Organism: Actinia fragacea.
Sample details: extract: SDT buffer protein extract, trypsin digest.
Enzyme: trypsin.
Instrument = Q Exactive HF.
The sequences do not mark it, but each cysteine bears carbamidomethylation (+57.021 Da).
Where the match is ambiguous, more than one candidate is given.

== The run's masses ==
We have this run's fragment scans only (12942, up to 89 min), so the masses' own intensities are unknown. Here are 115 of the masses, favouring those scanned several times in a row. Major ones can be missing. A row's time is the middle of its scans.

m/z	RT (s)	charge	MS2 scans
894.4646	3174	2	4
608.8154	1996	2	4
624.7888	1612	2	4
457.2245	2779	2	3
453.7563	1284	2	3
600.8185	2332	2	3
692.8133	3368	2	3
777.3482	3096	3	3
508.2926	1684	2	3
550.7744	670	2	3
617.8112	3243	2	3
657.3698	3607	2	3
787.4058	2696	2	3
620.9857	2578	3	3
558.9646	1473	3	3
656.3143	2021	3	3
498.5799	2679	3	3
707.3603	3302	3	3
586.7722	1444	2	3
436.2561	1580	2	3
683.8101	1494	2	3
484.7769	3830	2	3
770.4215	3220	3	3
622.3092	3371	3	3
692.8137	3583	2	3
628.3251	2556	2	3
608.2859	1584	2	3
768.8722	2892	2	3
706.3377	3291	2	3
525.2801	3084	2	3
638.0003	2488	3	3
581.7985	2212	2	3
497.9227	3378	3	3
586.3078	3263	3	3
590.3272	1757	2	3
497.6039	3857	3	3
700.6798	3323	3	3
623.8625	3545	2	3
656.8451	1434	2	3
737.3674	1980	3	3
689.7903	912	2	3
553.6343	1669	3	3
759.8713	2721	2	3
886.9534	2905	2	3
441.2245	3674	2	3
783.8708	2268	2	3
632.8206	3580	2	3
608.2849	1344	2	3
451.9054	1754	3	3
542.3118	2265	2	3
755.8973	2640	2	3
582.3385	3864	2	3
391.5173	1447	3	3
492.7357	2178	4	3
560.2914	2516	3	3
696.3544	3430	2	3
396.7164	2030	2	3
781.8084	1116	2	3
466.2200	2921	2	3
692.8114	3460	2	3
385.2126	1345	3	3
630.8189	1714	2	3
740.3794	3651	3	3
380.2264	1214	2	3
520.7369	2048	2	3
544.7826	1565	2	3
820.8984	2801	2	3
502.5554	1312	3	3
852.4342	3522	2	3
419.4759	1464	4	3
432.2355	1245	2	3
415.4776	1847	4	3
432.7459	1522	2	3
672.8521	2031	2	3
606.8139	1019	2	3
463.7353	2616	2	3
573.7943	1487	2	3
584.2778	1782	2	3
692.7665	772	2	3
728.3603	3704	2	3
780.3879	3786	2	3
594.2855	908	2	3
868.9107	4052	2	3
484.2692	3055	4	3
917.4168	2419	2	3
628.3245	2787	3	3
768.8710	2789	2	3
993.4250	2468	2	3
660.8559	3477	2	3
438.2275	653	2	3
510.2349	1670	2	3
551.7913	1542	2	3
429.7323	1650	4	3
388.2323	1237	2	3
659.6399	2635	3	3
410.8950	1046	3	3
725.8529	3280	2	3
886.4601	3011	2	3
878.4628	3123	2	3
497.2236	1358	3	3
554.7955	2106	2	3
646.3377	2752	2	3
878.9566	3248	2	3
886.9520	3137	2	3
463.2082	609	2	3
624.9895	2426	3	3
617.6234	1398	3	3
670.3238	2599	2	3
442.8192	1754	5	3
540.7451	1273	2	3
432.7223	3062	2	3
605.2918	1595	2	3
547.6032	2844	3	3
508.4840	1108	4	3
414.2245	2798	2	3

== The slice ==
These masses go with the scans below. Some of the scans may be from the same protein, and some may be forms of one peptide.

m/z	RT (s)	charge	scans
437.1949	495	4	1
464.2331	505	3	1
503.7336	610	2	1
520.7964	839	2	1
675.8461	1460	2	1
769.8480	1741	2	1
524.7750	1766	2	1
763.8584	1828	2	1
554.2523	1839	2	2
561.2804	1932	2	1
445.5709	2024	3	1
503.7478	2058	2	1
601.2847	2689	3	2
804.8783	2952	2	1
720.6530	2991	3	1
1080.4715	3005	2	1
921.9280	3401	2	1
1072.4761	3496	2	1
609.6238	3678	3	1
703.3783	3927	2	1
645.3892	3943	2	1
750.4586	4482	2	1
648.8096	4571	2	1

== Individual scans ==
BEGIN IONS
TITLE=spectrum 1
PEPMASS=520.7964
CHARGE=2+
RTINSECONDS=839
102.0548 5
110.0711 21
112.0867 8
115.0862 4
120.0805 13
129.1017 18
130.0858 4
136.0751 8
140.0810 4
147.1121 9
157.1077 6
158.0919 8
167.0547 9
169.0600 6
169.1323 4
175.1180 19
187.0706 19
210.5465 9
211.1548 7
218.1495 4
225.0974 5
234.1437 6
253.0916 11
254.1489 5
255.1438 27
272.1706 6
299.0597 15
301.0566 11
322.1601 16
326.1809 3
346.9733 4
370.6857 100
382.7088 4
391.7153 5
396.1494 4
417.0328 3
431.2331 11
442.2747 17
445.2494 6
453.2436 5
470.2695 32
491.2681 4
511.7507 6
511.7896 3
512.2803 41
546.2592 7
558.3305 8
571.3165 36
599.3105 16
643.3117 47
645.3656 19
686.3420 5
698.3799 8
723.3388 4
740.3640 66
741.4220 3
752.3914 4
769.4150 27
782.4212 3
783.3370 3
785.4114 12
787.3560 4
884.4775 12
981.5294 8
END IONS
Fragment ions:
- y1 +R, 175.12
- y2 +P, 272.17
- y4 +VA, 442.27
- y5 +E, 571.32
- y6 +D, 686.34
- y7 +V, 785.41
- y8 +V, 884.48
- b4, 470.27
- b5 +E, 599.31
- b6 +V, 698.38
- b7 +A, 769.42
- y1-H2O, 157.11
- y1-NH3, 158.09
- y2-NH3, 255.14
- y3-NH3, 326.18
- b4-NH3, 453.24
- b7-NH3, 752.39
- a7, 741.42
- prec-H2O 2+, 511.79
- prec-NH3 2+, 512.28
- imm E, 102.05
- imm R-NH3, 112.09
Shortlist:
- RVVDEVAPR, near certain, 99%
Source protein: Uncharacterized protein LOC116306312 (LOC116306312, A0A6P8J3P4, Actinia tenebrosa)

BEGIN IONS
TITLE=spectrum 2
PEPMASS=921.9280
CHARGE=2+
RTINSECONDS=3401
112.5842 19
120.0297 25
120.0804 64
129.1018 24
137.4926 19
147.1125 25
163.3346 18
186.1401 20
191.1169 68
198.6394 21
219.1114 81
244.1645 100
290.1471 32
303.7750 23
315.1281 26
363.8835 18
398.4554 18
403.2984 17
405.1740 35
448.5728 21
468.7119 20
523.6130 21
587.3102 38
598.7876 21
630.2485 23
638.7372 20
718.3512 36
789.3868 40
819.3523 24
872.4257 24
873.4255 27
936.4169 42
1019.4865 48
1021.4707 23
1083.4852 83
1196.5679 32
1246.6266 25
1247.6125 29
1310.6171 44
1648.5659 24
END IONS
Fragment ions:
- y1 +K, 147.11
- y2 +P, 244.16
- y5 +NTQ, 587.31
- y6 +M, 718.35
- y7 +A, 789.39
- y8 +M(ox), 936.42
- y8 2+, 468.71
- y9 +F, 1083.49
- y10 +L, 1196.57
- y10 2+, 598.79
- y11 +N, 1310.62
- b2 +AF, 219.11
- b3 +A, 290.15
- b4 +D, 405.17
- y1-H2O, 129.10
- y8-CH4SO, 872.43
- y9-CH4SO, 1019.49
- b6-NH3, 630.25
- a2, 191.12
- ADQ internal, 315.13
- imm F, 120.08
Shortlist:
- AFADQNLFM(ox)AMNTQPK, near certain, 99%
Source protein: Uncharacterized protein LOC116306312 (LOC116306312, A0A6P8J3P4, Actinia tenebrosa)

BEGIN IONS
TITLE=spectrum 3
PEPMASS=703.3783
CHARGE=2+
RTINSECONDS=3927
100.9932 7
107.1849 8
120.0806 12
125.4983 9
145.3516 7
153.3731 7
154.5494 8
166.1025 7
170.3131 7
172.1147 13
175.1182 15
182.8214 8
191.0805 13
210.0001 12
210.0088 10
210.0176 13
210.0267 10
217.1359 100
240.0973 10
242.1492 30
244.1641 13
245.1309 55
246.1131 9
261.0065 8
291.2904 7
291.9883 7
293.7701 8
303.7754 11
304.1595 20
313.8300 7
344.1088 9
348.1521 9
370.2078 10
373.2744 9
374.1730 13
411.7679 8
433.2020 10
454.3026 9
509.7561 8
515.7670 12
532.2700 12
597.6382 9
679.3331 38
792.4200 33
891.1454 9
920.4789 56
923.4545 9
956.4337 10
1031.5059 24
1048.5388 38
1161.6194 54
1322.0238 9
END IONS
Fragment ions:
- y1 +R, 175.12
- y2 +E, 304.16
- y3 +E, 433.20
- y4 +V, 532.27
- y5 +F, 679.33
- y6 +L, 792.42
- y7 +Q, 920.48
- y8 +Q, 1048.54
- y9 +L, 1161.62
- b2 +MI, 245.13
- y8-NH3, 1031.51
- y8-H2O 2+, 515.77
- a2, 217.14
- LQ internal, 242.15
- LQQ internal, 370.21
- imm F, 120.08
Shortlist:
- MILQQLFVEER, near certain, 99%
Source protein: Uncharacterized protein LOC116306312 (LOC116306312, A0A6P8J3P4, Actinia tenebrosa)

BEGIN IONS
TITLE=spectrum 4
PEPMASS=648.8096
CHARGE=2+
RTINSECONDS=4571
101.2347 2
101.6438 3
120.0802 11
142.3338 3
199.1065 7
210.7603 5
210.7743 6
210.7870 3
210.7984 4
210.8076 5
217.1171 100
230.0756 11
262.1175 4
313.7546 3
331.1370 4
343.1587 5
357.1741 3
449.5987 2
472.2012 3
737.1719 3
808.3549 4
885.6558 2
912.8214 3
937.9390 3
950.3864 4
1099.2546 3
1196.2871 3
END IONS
Fragment ions:
- y2 +PT, 217.12
- b2 +DN, 230.08
- b3 +L, 343.16
- b4 +E, 472.20
- y2-H2O, 199.11
- b8-NH3, 950.39
- NF internal, 262.12
- NLE internal, 357.17
- imm F, 120.08
Shortlist:
- DNLENFSFLPT, likely, 70%
- anything else, long shot, 30%
Source protein: Uncharacterized protein LOC116306312 (LOC116306312, A0A6P8J3P4, Actinia tenebrosa), if the peptide is right

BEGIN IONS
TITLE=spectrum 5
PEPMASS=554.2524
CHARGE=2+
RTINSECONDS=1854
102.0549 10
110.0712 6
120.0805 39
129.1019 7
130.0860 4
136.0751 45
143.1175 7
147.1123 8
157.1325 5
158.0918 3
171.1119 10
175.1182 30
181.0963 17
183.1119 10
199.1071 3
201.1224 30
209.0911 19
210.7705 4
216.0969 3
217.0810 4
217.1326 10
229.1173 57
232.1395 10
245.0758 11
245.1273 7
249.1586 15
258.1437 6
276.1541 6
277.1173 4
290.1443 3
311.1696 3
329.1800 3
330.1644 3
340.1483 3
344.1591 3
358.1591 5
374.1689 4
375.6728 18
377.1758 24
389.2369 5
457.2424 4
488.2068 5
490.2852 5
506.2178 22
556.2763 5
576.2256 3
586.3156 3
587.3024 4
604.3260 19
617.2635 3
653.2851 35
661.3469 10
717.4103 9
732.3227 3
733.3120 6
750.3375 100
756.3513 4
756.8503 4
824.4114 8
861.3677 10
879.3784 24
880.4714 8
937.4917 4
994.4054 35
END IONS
Fragment ions:
- y1 +R, 175.12
- y2 +D, 290.14
- y3 +S, 377.18
- y4 +E, 506.22
- y5 +F, 653.29
- y6 +P, 750.34
- y6 2+, 375.67
- y7 +E, 879.38
- y8 +D, 994.41
- b2 +ID, 229.12
- b3 +E, 358.16
- y1-NH3, 158.09
- y4-H2O, 488.21
- y6-H2O, 732.32
- y6-NH3, 733.31
- y7-H2O, 861.37
- b3-H2O, 340.15
- a2, 201.12
- a3, 330.16
- ES internal, 217.08
- PF-CO internal, 217.13
- DE internal, 245.08
- PF internal, 245.13
- FE internal, 277.12
- EPF internal, 374.17
- PFESD internal, 576.23
- imm E, 102.05
- imm F, 120.08
Shortlist:
- IDEPFESDR, near certain, 99%
Source protein: Uncharacterized protein LOC116306312 (LOC116306312, A0A6P8J3P4, Actinia tenebrosa)

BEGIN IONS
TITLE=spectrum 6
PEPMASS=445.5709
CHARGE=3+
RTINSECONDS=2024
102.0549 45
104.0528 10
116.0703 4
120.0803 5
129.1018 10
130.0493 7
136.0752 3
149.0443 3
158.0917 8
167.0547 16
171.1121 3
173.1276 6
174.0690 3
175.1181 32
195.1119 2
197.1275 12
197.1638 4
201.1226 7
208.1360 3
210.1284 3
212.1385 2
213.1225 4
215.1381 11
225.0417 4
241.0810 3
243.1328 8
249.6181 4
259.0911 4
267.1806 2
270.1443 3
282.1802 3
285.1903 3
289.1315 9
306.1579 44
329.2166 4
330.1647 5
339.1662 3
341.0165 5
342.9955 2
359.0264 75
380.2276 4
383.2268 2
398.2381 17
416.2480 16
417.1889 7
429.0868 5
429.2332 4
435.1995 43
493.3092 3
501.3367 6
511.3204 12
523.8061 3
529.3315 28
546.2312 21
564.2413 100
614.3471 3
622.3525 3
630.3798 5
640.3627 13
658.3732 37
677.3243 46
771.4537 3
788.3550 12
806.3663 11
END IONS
Fragment ions:
- y1 +R, 175.12
- y2 +M, 306.16
- y3 +E, 435.20
- y4 +E, 564.24
- y5 +I, 677.32
- y5 2+, 339.17
- y6 +E, 806.37
- b3 +KTV, 329.22
- b4 +S, 416.25
- b5 +L, 529.33
- b6 +E, 658.37
- b7 +I, 771.45
- y1-NH3, 158.09
- y2-NH3, 289.13
- y3-H2O, 417.19
- y4-H2O, 546.23
- y5-H2O 2+, 330.16
- y6-H2O, 788.36
- b2-H2O, 212.14
- b2-NH3, 213.12
- b4-H2O, 398.24
- b5-H2O, 511.32
- b6-H2O, 640.36
- a5, 501.34
- a6, 630.38
- TV-CO internal, 173.13
- TV internal, 201.12
- LE-CO internal, 215.14
- EE-H2O internal, 241.08
- LE internal, 243.13
- EE internal, 259.09
- VSLE internal, 429.23
- imm E, 102.05
- imm M, 104.05
Shortlist:
- KTVSLEIEEMR, near certain, 99%
Source protein: Uncharacterized protein LOC116306312 (LOC116306312, A0A6P8J3P4, Actinia tenebrosa)

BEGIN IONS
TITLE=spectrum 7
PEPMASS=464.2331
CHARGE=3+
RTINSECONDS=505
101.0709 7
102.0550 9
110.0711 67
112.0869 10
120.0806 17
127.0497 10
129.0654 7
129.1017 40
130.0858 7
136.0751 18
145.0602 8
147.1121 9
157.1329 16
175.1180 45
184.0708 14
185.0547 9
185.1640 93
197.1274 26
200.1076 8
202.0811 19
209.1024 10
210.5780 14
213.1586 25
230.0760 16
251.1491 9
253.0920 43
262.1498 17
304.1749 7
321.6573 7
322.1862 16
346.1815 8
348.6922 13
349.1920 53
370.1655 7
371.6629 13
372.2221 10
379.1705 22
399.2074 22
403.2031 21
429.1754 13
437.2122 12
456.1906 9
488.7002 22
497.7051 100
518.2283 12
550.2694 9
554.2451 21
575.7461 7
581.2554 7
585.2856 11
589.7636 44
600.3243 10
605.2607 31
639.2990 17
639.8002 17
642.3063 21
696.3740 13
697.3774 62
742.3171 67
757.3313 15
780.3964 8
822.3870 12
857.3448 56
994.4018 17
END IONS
Fragment ions:
- y1 +R, 175.12
- y4 +NND, 518.23
- y5 +S, 605.26
- y6 +H, 742.32
- y6 2+, 371.66
- y7 +D, 857.34
- y7 2+, 429.18
- y8 +H, 994.40
- y8 2+, 497.71
- y9 2+ +I, 554.25
- y10 2+ +A, 589.76
- y11 2+ +V, 639.30
- b2 +LV, 213.16
- y8-H2O 2+, 488.70
- y10-NH3 2+, 581.26
- a2, 185.16
- SN-H2O internal, 184.07
- SN internal, 202.08
- ND internal, 230.08
- IH internal, 251.15
- HD internal, 253.09
- AIH internal, 322.19
- AIHD internal, 437.21
- imm H, 110.07
- imm R-NH3, 112.09
- y11 2+ isotope, 639.80
Shortlist:
- LVAIHDHSNNDR, near certain, 99%
Source protein: Uncharacterized protein LOC116306312 (LOC116306312, A0A6P8J3P4, Actinia tenebrosa)

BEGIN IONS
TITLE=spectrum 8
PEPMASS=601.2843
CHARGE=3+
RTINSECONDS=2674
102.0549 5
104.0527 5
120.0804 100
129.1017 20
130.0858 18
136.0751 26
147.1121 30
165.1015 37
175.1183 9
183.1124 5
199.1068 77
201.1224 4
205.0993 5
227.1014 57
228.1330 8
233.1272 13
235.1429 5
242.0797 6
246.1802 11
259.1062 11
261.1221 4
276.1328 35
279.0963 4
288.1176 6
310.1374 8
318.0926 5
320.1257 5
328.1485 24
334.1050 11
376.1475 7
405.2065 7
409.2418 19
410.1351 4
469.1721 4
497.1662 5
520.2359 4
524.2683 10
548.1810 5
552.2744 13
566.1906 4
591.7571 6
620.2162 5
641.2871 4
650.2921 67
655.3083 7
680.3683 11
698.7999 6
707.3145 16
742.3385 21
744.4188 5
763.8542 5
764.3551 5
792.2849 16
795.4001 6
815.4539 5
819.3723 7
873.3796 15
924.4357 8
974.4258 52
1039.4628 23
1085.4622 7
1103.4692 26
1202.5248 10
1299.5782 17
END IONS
Fragment ions:
- y1 +R, 175.12
- y3 +TE, 405.21
- y4 +F, 552.27
- y5 +K, 680.37
- y6 +D, 795.40
- y7 +E, 924.44
- y8 +D, 1039.46
- y8 2+, 520.24
- y9 +Y, 1202.52
- y10 +P, 1299.58
- y10 2+, 650.29
- y11 2+ +N, 707.31
- y12 2+ +L, 763.85
- b2 +FQ, 276.13
- y10-H2O 2+, 641.29
- y11-NH3 2+, 698.80
- y13-NH3 2+, 819.37
- b2-NH3, 259.11
- PYD internal, 376.15
- PYDED internal, 620.22
- imm E, 102.05
- imm F, 120.08
- imm Y, 136.08
- y12 2+ isotope, 764.36
Shortlist:
- FQLNPYDEDKFTER, near certain, 99%
Source protein: Uncharacterized protein LOC116306312 (LOC116306312, A0A6P8J3P4, Actinia tenebrosa)

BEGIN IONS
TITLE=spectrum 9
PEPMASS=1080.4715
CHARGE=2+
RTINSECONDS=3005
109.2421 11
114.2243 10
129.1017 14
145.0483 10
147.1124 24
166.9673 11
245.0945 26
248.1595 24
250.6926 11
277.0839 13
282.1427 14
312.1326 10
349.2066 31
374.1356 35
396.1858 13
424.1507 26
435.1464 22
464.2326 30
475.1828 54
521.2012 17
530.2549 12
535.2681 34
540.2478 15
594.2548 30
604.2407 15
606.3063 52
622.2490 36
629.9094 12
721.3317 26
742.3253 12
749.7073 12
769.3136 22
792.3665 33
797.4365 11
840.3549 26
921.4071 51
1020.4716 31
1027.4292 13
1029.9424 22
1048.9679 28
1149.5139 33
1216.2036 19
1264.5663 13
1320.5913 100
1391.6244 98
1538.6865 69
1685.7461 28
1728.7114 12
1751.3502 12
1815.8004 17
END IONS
Fragment ions:
- y1 +K, 147.11
- y2 +T, 248.16
- y3 +T, 349.21
- y4 +D, 464.23
- y5 +A, 535.27
- y6 +A, 606.31
- y7 +D, 721.33
- y8 +A, 792.37
- y9 +E, 921.41
- y10 +V, 1020.47
- y11 +E, 1149.51
- y13 +GN, 1320.59
- y14 +A, 1391.62
- y15 +F, 1538.69
- y16 +F, 1685.75
- y19 2+ +PM(ox)E, 1029.94
- b4, 475.18
- b5 +F, 622.25
- b6 +F, 769.31
- b7 +A, 840.35
- y1-H2O, 129.10
- b3-CH4SO, 282.14
- b5-H2O, 604.24
- a5, 594.25
- PM(ox) internal, 245.09
- M(ox)E internal, 277.08
- PM(ox)E internal, 374.14
- M(ox)EF internal, 424.15
- PM(ox)EF internal, 521.20
Shortlist:
- TPM(ox)EFFAGNEVEADAADTTK, near certain, 99%
Source protein: Uncharacterized protein LOC116306312 (LOC116306312, A0A6P8J3P4, Actinia tenebrosa)

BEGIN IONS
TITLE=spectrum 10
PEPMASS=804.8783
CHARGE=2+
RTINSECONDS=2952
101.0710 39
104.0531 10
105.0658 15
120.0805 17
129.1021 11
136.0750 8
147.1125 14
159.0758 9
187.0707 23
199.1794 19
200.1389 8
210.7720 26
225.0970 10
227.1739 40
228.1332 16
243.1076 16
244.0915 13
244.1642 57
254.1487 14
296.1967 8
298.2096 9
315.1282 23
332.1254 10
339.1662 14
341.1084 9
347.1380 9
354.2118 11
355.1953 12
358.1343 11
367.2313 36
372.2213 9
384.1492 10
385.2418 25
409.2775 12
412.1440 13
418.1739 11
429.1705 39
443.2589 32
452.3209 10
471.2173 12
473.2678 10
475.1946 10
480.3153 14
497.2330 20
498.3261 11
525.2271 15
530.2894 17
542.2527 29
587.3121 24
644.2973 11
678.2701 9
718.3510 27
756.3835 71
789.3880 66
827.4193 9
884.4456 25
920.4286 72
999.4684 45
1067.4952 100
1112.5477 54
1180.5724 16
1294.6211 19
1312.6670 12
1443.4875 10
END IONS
Against scan 2, the neutral mass is about 234.10 Da lighter. The peaks in common include that scan's y1, y2, y5, y6 and y7.
Fragment ions:
- y1 +K, 147.11
- y2 +P, 244.16
- y3 +Q, 372.22
- y4 +T, 473.27
- y5 +N, 587.31
- y6 +M, 718.35
- y7 +A, 789.39
- y8 +M, 920.43
- y9 +F, 1067.50
- y10 +L, 1180.57
- y11 +N, 1294.62
- b2 +AD, 187.07
- b3 +Q, 315.13
- b4 +N, 429.17
- b5 +L, 542.25
- y1-H2O, 129.10
- y3-H2O, 354.21
- y3-NH3, 355.20
- b4-NH3, 412.14
- b5-NH3, 525.23
- a2, 159.08
- NL-CO internal, 200.14
- NL internal, 228.13
- QN internal, 243.11
- DQ internal, 244.09
- MNT internal, 347.14
- DQN internal, 358.13
- AMNT internal, 418.17
- DQNL internal, 471.22
- MNTQ internal, 475.19
- imm Q, 101.07
- imm M, 104.05
- imm F, 120.08
Shortlist:
- ADQNLFMAMNTQPK, near certain, 99%
Source protein: Uncharacterized protein LOC116306312 (LOC116306312, A0A6P8J3P4, Actinia tenebrosa)

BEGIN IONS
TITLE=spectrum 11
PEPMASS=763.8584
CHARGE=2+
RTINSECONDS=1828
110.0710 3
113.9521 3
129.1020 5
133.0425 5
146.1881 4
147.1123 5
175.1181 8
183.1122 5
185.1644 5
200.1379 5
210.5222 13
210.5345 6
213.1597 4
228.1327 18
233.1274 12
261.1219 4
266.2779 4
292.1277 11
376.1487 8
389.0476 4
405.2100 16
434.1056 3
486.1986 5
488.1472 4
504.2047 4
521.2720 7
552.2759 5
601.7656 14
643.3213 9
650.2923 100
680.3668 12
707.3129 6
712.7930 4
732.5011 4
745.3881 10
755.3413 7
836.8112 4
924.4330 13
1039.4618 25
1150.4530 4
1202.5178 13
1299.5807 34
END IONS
Relative to scan 8, this peptide measures about 275.13 Da lighter. The peaks in common include scan 8's y4, y5, y7, y8, y9, y10, y10 2+ and y11 2+.
Fragment ions:
- y1 +R, 175.12
- y3 +TE, 405.21
- y4 +F, 552.28
- y5 +K, 680.37
- y7 +ED, 924.43
- y8 +D, 1039.46
- y9 +Y, 1202.52
- y9 2+, 601.77
- y10 +P, 1299.58
- y10 2+, 650.29
- y11 2+ +N, 707.31
- b2 +LN, 228.13
- a2, 200.14
- prec-NH3 2+, 755.34
- PY-CO internal, 233.13
- PY internal, 261.12
- PYD internal, 376.15
Shortlist:
- LNPYDEDKFTER, near certain, 99%
Source protein: Uncharacterized protein LOC116306312 (LOC116306312, A0A6P8J3P4, Actinia tenebrosa)

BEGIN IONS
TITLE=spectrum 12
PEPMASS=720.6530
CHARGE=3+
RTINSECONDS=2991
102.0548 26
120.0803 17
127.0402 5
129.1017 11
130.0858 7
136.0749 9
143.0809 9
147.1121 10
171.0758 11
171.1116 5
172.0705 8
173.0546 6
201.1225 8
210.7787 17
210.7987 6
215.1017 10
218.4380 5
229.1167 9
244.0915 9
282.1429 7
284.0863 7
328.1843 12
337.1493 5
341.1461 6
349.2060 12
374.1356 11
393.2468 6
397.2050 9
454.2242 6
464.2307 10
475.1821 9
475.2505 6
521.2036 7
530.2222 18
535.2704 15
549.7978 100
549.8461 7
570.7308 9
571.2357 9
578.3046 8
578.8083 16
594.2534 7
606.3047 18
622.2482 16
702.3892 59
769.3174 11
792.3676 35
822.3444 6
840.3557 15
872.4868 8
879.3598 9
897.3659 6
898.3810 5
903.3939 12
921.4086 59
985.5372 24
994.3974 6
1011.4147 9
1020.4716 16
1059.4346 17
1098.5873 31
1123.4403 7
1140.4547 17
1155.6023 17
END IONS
Same neutral mass as scan 9, in a different charge state and at about the same time. Shared peaks include scan 9's y1, y3, y4, y5, y6, y8, y9 and y10.
Fragment ions:
- y1 +K, 147.11
- y3 +TT, 349.21
- y4 +D, 464.23
- y5 +A, 535.27
- y6 +A, 606.30
- y8 +AD, 792.37
- y9 +E, 921.41
- y10 +V, 1020.47
- b4, 475.18
- b5 +F, 622.25
- b6 +F, 769.32
- b7 +A, 840.36
- b8 +G, 897.37
- b9 +N, 1011.41
- b10 +E, 1140.45
- y1-H2O, 129.10
- y1-NH3, 130.09
- y9-H2O, 903.39
- b3-CH4SO, 282.14
- b7-H2O, 822.34
- b8-H2O, 879.36
- b9-NH3, 994.40
- b10-NH3, 1123.44
- a2, 171.11
- a5, 594.25
- PM(ox)E internal, 374.14
- PM(ox)EF internal, 521.20
- imm E, 102.05
- imm F, 120.08
Shortlist:
- TPM(ox)EFFAGNEVEADAADTTK, near certain, 98%
Source protein: Uncharacterized protein LOC116306312 (LOC116306312, A0A6P8J3P4, Actinia tenebrosa)

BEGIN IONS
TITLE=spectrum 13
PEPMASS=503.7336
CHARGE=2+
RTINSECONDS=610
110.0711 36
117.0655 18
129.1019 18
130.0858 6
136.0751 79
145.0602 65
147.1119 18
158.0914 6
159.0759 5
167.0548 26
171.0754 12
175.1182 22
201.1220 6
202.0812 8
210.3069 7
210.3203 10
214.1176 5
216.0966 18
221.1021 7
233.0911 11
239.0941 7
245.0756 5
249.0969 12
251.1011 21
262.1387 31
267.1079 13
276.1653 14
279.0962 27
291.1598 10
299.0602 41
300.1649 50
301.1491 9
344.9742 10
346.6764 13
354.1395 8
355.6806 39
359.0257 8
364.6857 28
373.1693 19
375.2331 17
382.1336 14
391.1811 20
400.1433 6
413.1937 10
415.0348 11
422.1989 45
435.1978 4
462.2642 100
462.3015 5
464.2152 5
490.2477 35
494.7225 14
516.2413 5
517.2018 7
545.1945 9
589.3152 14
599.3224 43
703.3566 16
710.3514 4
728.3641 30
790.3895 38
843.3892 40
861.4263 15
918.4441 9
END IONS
Fragment ions:
- y1 +R, 175.12
- y2 +T, 276.17
- y3 +V, 375.23
- y4 +S, 462.26
- y5 +H, 599.32
- y5 2+, 300.16
- y6 +E, 728.36
- y6 2+, 364.69
- y7 +D, 843.39
- y7 2+, 422.20
- b2 +YD, 279.10
- b4 +EH, 545.19
- y1-NH3, 158.09
- y5-H2O 2+, 291.16
- y6-H2O, 710.35
- y6-H2O 2+, 355.68
- y7-H2O 2+, 413.19
- a2, 251.10
- a4, 517.20
- prec-H2O 2+, 494.72
- VT internal, 201.12
- DE internal, 245.08
- EH-H2O internal, 249.10
- EH internal, 267.11
- EHS internal, 354.14
- DEH internal, 382.13
- imm H, 110.07
- imm Y, 136.08
Shortlist:
- YDEHSVTR, near certain, 99%
Source protein: Uncharacterized protein LOC116306312 (LOC116306312, A0A6P8J3P4, Actinia tenebrosa)

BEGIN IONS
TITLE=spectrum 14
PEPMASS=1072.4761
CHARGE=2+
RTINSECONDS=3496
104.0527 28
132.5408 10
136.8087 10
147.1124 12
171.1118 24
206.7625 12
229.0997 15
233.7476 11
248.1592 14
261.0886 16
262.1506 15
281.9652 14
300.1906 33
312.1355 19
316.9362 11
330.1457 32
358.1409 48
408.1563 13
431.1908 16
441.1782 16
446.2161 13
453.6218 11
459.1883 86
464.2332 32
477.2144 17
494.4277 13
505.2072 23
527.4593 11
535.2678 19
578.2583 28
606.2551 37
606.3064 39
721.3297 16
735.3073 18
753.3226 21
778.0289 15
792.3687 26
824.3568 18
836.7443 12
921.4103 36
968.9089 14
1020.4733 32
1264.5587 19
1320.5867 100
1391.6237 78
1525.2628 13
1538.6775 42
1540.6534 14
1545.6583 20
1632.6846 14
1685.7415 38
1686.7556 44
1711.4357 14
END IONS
Compared with scan 9, the neutral mass is about 15.99 Da lighter. The peaks in common include scan 9's y7, y8, y9, y10, y13, y14, y15 and y16. Shifted by that mass: that scan's b4 to 459.19, b5 to 606.26, b6 to 753.32, b7 to 824.36.
Fragment ions:
- y1 +K, 147.11
- y2 +T, 248.16
- y4 +DT, 464.23
- y5 +A, 535.27
- y6 +A, 606.31
- y7 +D, 721.33
- y8 +A, 792.37
- y9 +E, 921.41
- y10 +V, 1020.47
- y13 +GNE, 1320.59
- y14 +A, 1391.62
- y15 +F, 1538.68
- y16 +F, 1685.74
- b3 +TPM, 330.15
- b4 +E, 459.19
- b5 +F, 606.26
- b6 +F, 753.32
- b7 +A, 824.36
- y4-H2O, 446.22
- b3-H2O, 312.14
- b4-H2O, 441.18
- b6-H2O, 735.31
- a2, 171.11
- a4, 431.19
- a5, 578.26
- PM internal, 229.10
- ME internal, 261.09
- PME internal, 358.14
- MEF internal, 408.16
- PMEF internal, 505.21
- imm M, 104.05
- y16 isotope, 1686.76
Shortlist:
- TPMEFFAGNEVEADAADTTK, near certain, 99%
Source protein: Uncharacterized protein LOC116306312 (LOC116306312, A0A6P8J3P4, Actinia tenebrosa)

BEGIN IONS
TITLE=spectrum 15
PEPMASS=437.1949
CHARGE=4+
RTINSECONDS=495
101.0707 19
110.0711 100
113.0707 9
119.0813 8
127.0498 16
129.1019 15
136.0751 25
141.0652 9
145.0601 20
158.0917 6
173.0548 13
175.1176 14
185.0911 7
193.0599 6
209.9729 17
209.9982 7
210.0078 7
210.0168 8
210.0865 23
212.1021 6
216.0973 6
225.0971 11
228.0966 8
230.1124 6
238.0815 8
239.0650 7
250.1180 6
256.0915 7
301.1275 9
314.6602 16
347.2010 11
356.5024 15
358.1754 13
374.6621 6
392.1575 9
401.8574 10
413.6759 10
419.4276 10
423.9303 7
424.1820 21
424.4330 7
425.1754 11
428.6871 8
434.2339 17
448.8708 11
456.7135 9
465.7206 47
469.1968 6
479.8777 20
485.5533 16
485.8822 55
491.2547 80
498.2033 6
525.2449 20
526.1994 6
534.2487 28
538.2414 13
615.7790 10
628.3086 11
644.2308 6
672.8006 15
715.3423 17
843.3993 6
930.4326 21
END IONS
Fragment ions:
- y1 +R, 175.12
- y3 +AT, 347.20
- y4 +S, 434.23
- y5 +G, 491.25
- y6 +H, 628.31
- y6 2+, 314.66
- y7 +S, 715.34
- y7 2+, 358.18
- y8 +Q, 843.40
- y9 +S, 930.43
- y9 2+, 465.72
- y10 2+ +H, 534.25
- y10 3+, 356.50
- y11 2+ +Y, 615.78
- y12 2+ +N, 672.80
- y12 3+, 448.87
- b2 +DG, 173.05
- y1-NH3, 158.09
- y9-H2O 2+, 456.71
- b3-H2O, 256.09
- a2, 145.06
- TQ-H2O internal, 212.10
- SQ internal, 216.10
- HS internal, 225.10
- TQ internal, 230.11
- YH internal, 301.13
- imm Q, 101.07
- imm H, 110.07
- imm Y, 136.08
Shortlist:
- DGTQNYHSQSHGSATR, near certain, 99%
Source protein: Uncharacterized protein LOC116306312 (LOC116306312, A0A6P8J3P4, Actinia tenebrosa)

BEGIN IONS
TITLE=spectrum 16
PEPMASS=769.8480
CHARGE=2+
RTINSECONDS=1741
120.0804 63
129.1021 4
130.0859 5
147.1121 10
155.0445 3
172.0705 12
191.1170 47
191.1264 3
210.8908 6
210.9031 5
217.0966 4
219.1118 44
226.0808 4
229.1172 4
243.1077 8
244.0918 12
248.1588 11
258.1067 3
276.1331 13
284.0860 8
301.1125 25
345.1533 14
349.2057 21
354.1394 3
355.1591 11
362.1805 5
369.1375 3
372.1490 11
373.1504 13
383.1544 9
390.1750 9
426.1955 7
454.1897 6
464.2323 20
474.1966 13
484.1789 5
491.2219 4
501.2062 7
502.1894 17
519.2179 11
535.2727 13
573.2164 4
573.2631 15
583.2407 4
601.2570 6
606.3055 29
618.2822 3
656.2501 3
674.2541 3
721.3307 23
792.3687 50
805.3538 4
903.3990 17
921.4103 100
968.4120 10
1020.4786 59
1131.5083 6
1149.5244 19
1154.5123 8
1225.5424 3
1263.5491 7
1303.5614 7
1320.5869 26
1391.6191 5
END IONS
Against scan 14, the neutral mass is about 605.26 Da lighter. Recurring here: scan 14's y5, y6, y7, y8, y9, y10, y13 and y14.
Fragment ions:
- y1 +K, 147.11
- y2 +T, 248.16
- y3 +T, 349.21
- y4 +D, 464.23
- y5 +A, 535.27
- y6 +A, 606.31
- y7 +D, 721.33
- y8 +A, 792.37
- y9 +E, 921.41
- y10 +V, 1020.48
- y11 +E, 1149.52
- y13 +GN, 1320.59
- y14 +A, 1391.62
- b2 +FA, 219.11
- b3 +G, 276.13
- b4 +N, 390.18
- b5 +E, 519.22
- b6 +V, 618.28
- y1-H2O, 129.10
- y1-NH3, 130.09
- y9-H2O, 903.40
- y11-H2O, 1131.51
- y13-NH3, 1303.56
- b4-NH3, 373.15
- b5-H2O, 501.21
- b5-NH3, 502.19
- b6-NH3, 601.26
- a2, 191.12
- a4, 362.18
- a5, 491.22
- GN internal, 172.07
- NE-H2O internal, 226.08
- EV internal, 229.12
- AGN internal, 243.11
- NE internal, 244.09
- ADA internal, 258.11
- GNE internal, 301.11
- AGNE internal, 372.15
- imm F, 120.08
Shortlist:
- FAGNEVEADAADTTK, very likely, 90%
Source protein: Uncharacterized protein LOC116306312 (LOC116306312, A0A6P8J3P4, Actinia tenebrosa)

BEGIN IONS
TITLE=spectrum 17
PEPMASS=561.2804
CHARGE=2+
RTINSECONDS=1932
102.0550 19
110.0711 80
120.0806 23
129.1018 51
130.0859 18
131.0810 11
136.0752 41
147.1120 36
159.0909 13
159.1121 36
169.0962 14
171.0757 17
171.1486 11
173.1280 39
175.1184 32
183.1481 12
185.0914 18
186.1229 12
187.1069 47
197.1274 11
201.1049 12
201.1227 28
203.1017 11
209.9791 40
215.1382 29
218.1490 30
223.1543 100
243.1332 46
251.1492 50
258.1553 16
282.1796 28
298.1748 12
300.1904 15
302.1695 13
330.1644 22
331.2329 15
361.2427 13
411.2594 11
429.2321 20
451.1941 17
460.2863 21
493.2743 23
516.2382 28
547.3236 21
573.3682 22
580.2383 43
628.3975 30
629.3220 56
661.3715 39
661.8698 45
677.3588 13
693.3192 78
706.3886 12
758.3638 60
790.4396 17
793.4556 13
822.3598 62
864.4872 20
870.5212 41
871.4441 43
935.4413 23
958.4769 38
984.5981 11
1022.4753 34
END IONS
Fragment ions:
- y1 +R, 175.12
- y3 +EM(ox), 451.19
- y4 +E, 580.24
- y5 +I, 693.32
- y6 +E, 822.36
- y7 +L, 935.44
- y8 +S, 1022.48
- b2 +VS, 187.11
- b3 +L, 300.19
- b4 +E, 429.23
- y2-CH4SO, 258.16
- y4-CH4SO, 516.24
- y5-CH4SO, 629.32
- y6-CH4SO, 758.36
- y7-CH4SO, 871.44
- y8-CH4SO, 958.48
- b2-H2O, 169.10
- b3-H2O, 282.18
- a2, 159.11
- SLE internal, 330.16
- imm E, 102.06
Shortlist:
- VSLEIEEM(ox)R, near certain, 99%
Source protein: Uncharacterized protein LOC116306312 (LOC116306312, A0A6P8J3P4, Actinia tenebrosa)

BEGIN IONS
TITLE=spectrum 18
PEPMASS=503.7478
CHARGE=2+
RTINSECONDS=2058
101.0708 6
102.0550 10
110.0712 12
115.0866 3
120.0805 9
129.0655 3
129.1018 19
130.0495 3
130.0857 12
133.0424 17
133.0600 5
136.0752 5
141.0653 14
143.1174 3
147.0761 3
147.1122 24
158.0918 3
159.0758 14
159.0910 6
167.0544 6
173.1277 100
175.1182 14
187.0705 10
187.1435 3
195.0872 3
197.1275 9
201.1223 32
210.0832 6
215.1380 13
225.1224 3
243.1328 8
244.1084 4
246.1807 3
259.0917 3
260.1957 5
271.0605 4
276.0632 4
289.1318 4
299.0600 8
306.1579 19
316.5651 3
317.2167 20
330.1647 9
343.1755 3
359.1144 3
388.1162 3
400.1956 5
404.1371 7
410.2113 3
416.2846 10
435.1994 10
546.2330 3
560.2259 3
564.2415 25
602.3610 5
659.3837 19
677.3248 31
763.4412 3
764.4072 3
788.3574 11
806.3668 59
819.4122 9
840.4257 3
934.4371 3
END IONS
Against scan 6, the neutral mass is about 328.21 Da lighter. The peaks in common include scan 6's y1, y2, y3, y4, y5 and y6. Shifted by that mass: that scan's b5 to 201.12 (b2 here), b6 to 330.16 (b3 here).
Fragment ions:
- y1 +R, 175.12
- y2 +M, 306.16
- y3 +E, 435.20
- y4 +E, 564.24
- y5 +I, 677.32
- y6 +E, 806.37
- b2 +SL, 201.12
- b3 +E, 330.16
- y1-NH3, 158.09
- y2-NH3, 289.13
- y4-H2O, 546.23
- y6-H2O, 788.36
- a2, 173.13
- LE-CO internal, 215.14
- LE-H2O internal, 225.12
- LE internal, 243.13
- EE internal, 259.09
- imm E, 102.06
Shortlist:
- SLEIEEMR, near certain, 99%
Source protein: Uncharacterized protein LOC116306312 (LOC116306312, A0A6P8J3P4, Actinia tenebrosa)

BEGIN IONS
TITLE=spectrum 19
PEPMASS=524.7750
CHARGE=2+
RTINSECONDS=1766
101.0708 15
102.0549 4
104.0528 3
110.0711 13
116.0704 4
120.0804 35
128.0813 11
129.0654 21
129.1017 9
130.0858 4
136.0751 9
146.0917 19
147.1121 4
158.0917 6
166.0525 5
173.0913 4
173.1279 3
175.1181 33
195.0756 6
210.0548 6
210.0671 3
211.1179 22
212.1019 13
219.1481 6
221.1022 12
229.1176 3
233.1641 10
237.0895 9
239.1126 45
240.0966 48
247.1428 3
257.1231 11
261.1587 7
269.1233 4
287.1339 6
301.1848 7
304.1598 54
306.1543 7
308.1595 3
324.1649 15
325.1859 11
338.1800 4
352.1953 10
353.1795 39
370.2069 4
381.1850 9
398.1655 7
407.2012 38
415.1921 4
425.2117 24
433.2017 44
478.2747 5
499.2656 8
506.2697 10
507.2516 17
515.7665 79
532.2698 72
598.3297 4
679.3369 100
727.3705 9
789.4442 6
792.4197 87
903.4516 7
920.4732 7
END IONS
Against scan 3, this peptide measures about 357.21 Da lighter. Recurring here: scan 3's y1, y2, y3, y4, y5, y6 and y7.
Fragment ions:
- y1 +R, 175.12
- y2 +E, 304.16
- y3 +E, 433.20
- y4 +V, 532.27
- y5 +F, 679.34
- y6 +L, 792.42
- y7 +Q, 920.47
- b2 +QQ, 257.12
- b3 +L, 370.21
- y1-NH3, 158.09
- y2-NH3, 287.13
- y3-H2O, 415.19
- y7-NH3, 903.45
- b2-H2O, 239.11
- b2-NH3, 240.10
- b3-H2O, 352.20
- b3-NH3, 353.18
- b4-H2O, 499.27
- b5-H2O, 598.33
- b6-H2O, 727.37
- a1, 101.07
- prec-H2O 2+, 515.77
- FV-CO internal, 219.15
- VE internal, 229.12
- LF-CO internal, 233.16
- FV internal, 247.14
- LF internal, 261.16
- imm E, 102.05
- imm F, 120.08
Shortlist:
- QQLFVEER, near certain, 99%
Source protein: Uncharacterized protein LOC116306312 (LOC116306312, A0A6P8J3P4, Actinia tenebrosa)

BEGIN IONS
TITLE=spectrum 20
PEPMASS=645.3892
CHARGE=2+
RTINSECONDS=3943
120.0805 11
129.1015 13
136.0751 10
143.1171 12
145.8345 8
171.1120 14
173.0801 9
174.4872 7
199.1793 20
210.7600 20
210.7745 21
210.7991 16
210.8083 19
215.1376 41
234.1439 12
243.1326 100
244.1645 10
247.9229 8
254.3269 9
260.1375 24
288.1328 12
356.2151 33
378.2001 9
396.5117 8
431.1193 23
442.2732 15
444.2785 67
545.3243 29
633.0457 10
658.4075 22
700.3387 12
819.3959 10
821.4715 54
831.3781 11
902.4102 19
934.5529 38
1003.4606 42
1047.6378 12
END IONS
Fragment ions:
- y2 +SK, 234.14
- y4 +PL, 444.28
- y5 +T, 545.32
- y6 +L, 658.41
- y7 +Y, 821.47
- y8 +I, 934.55
- y9 +I, 1047.64
- b2 +LE, 243.13
- b3 +I, 356.22
- y1-H2O, 129.10
- a2, 215.14
- YLT internal, 378.20
- imm Y, 136.08
Shortlist:
- LEIIYLTPLSK, near certain, 99%
Source protein: Uncharacterized protein LOC116306312 (LOC116306312, A0A6P8J3P4, Actinia tenebrosa)

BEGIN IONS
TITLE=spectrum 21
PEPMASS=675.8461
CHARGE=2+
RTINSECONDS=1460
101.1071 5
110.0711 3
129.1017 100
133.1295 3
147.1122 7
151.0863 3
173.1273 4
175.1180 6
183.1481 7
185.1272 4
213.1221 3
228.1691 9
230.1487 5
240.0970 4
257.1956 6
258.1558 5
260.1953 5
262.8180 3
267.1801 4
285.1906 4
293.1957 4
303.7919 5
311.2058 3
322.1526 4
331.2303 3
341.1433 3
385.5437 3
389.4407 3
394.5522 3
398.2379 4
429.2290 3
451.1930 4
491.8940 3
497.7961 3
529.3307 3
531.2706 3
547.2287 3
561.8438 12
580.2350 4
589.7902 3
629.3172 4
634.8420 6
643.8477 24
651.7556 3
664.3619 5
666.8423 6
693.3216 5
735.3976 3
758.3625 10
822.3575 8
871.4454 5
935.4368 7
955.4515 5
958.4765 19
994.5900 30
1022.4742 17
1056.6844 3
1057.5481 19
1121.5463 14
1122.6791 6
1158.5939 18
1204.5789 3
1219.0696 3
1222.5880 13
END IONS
Compared with scan 6, this peptide measures about 15.99 Da heavier. The peaks in common include scan 6's b5 and y1. Moved by the same mass: that scan's y2 to 322.15, y3 to 451.19, y4 to 580.24, y5 to 693.32, y6 to 822.36.
Fragment ions:
- y1 +R, 175.12
- y2 +M(ox), 322.15
- y3 +E, 451.19
- y4 +E, 580.24
- y5 +I, 693.32
- y6 +E, 822.36
- y7 +L, 935.44
- y8 +S, 1022.47
- y9 +V, 1121.55
- y10 +T, 1222.59
- b2 +KT, 230.15
- b5 +VSL, 529.33
- y2-CH4SO, 258.16
- y5-CH4SO, 629.32
- y6-CH4SO, 758.36
- y7-CH4SO, 871.45
- y8-CH4SO, 958.48
- y9-CH4SO, 1057.55
- y10-CH4SO, 1158.59
- y10-H2O, 1204.58
- b2-NH3, 213.12
- b3-H2O, 311.21
- b4-H2O, 398.24
- a1, 101.11
- prec-CH4SO 2+, 643.85
- prec-H2O 2+, 666.84
- VSLE internal, 429.23
Shortlist:
- KTVSLEIEEM(ox)R, very likely, 90%
Source protein: Uncharacterized protein LOC116306312 (LOC116306312, A0A6P8J3P4, Actinia tenebrosa)

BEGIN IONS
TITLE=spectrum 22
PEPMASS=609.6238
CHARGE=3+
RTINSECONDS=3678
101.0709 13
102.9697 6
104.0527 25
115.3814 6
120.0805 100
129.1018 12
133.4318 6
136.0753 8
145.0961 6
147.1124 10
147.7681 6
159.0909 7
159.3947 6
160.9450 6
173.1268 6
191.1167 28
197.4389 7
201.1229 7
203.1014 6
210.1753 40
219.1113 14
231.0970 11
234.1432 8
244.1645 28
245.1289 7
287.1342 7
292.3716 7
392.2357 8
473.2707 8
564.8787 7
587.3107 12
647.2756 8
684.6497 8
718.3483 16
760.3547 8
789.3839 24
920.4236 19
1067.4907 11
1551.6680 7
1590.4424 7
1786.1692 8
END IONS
Compared with scan 2, the neutral mass is about 15.99 Da lighter. The peaks in common include scan 2's b2, y1, y2, y5, y6 and y7. Shifted by that mass: scan 2's y8 to 920.42, y9 to 1067.49.
Fragment ions:
- y1 +K, 147.11
- y2 +P, 244.16
- y4 +TQ, 473.27
- y5 +N, 587.31
- y6 +M, 718.35
- y7 +A, 789.38
- y8 +M, 920.42
- y9 +F, 1067.49
- b2 +AF, 219.11
- b6, 647.28
- b7 +L, 760.35
- y1-H2O, 129.10
- a2, 191.12
- imm Q, 101.07
- imm M, 104.05
- imm F, 120.08
Shortlist:
- AFADQNLFMAMNTQPK, near certain, 99%
Source protein: Uncharacterized protein LOC116306312 (LOC116306312, A0A6P8J3P4, Actinia tenebrosa)

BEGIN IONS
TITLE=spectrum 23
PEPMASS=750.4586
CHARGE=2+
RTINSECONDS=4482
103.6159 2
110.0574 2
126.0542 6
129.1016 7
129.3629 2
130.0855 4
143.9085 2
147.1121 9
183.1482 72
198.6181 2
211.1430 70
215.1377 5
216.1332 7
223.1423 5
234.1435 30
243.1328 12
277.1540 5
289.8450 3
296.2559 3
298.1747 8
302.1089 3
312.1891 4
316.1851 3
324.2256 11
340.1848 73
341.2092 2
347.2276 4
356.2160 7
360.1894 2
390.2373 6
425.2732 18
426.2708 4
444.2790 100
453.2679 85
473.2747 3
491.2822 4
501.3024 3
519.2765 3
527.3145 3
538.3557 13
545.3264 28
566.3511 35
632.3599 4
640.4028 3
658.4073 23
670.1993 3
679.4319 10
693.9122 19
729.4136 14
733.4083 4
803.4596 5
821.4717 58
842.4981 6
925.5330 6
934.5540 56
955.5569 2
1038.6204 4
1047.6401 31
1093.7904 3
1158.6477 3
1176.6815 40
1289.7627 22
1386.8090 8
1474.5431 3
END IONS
Against scan 20, the neutral mass is about 210.14 Da heavier. Shared peaks include scan 20's y2, y4, y5, y6, y7, y8 and y9. Shifted by that mass: scan 20's b2 to 453.27 (b4 here), b3 to 566.35 (b5 here).
Fragment ions:
- y1 +K, 147.11
- y2 +S, 234.14
- y3 +L, 347.23
- y4 +P, 444.28
- y5 +T, 545.33
- y6 +L, 658.41
- y7 +Y, 821.47
- y8 +I, 934.55
- y9 +I, 1047.64
- y10 +E, 1176.68
- y11 +L, 1289.76
- y12 +P, 1386.81
- y12 2+, 693.91
- b2 +IP, 211.14
- b3 +L, 324.23
- b4 +E, 453.27
- b5 +I, 566.35
- b6 +I, 679.43
- b7 +Y, 842.50
- y1-H2O, 129.10
- y1-NH3, 130.09
- y2-H2O, 216.13
- y4-H2O, 426.27
- y5-H2O, 527.31
- y6-H2O, 640.40
- y7-H2O, 803.46
- b9-H2O, 1038.62
- a2, 183.15
- a4, 425.27
- a5, 538.36
- LT internal, 215.14
- LE internal, 243.13
- IY internal, 277.15
- PLS internal, 298.17
- LTP internal, 312.19
- PLE internal, 340.18
- LEI internal, 356.22
- IIY internal, 390.24
- IYLT internal, 491.28
- EIIY internal, 519.28
- PLEIIY internal, 729.41
Shortlist:
- IPLEIIYLTPLSK, near certain, 99%
Source protein: Uncharacterized protein LOC116306312 (LOC116306312, A0A6P8J3P4, Actinia tenebrosa)

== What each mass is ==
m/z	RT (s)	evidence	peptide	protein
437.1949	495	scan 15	DGTQNYHSQSHGSATR	Uncharacterized protein LOC116306312 (A0A6P8J3P4)
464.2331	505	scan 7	LVAIHDHSNNDR	Uncharacterized protein LOC116306312 (A0A6P8J3P4)
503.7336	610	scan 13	YDEHSVTR	Uncharacterized protein LOC116306312 (A0A6P8J3P4)
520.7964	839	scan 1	RVVDEVAPR	Uncharacterized protein LOC116306312 (A0A6P8J3P4)
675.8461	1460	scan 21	KTVSLEIEEM(ox)R	Uncharacterized protein LOC116306312 (A0A6P8J3P4)
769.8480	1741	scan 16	FAGNEVEADAADTTK	Uncharacterized protein LOC116306312 (A0A6P8J3P4)
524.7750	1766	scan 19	QQLFVEER	Uncharacterized protein LOC116306312 (A0A6P8J3P4)
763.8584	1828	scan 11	LNPYDEDKFTER	Uncharacterized protein LOC116306312 (A0A6P8J3P4)
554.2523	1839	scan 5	IDEPFESDR	Uncharacterized protein LOC116306312 (A0A6P8J3P4)
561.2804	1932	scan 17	VSLEIEEM(ox)R	Uncharacterized protein LOC116306312 (A0A6P8J3P4)
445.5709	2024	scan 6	KTVSLEIEEMR	Uncharacterized protein LOC116306312 (A0A6P8J3P4)
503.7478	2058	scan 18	SLEIEEMR	Uncharacterized protein LOC116306312 (A0A6P8J3P4)
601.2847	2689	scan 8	FQLNPYDEDKFTER	Uncharacterized protein LOC116306312 (A0A6P8J3P4)
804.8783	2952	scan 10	ADQNLFMAMNTQPK	Uncharacterized protein LOC116306312 (A0A6P8J3P4)
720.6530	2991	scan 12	TPM(ox)EFFAGNEVEADAADTTK	Uncharacterized protein LOC116306312 (A0A6P8J3P4)
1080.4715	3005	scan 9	TPM(ox)EFFAGNEVEADAADTTK	Uncharacterized protein LOC116306312 (A0A6P8J3P4)
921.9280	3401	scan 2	AFADQNLFM(ox)AMNTQPK	Uncharacterized protein LOC116306312 (A0A6P8J3P4)
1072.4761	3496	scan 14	TPMEFFAGNEVEADAADTTK	Uncharacterized protein LOC116306312 (A0A6P8J3P4)
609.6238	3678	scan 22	AFADQNLFMAMNTQPK	Uncharacterized protein LOC116306312 (A0A6P8J3P4)
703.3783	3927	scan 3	MILQQLFVEER	Uncharacterized protein LOC116306312 (A0A6P8J3P4)
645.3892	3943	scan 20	LEIIYLTPLSK	Uncharacterized protein LOC116306312 (A0A6P8J3P4)
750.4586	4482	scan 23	IPLEIIYLTPLSK	Uncharacterized protein LOC116306312 (A0A6P8J3P4)
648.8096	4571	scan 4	DNLENFSFLPT (uncertain)	Uncharacterized protein LOC116306312 (A0A6P8J3P4), if the peptide is right

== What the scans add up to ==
- Scans 1, 2, 3, 5, 6, 7, 8, 9, 10, 11, 12, 13, 14, 15, 16, 17, 18, 19, 20, 21, 22 and 23: 18 peptides of Uncharacterized protein LOC116306312 (LOC116306312, A0A6P8J3P4, Actinia tenebrosa). These scans cover residues 61-71, 88-115, 169-179, 218-226, 296-304, 311-318, 322-335, 407-422, 451-463 and 509-528 of its 705 residues. Scan 4 may belong here too.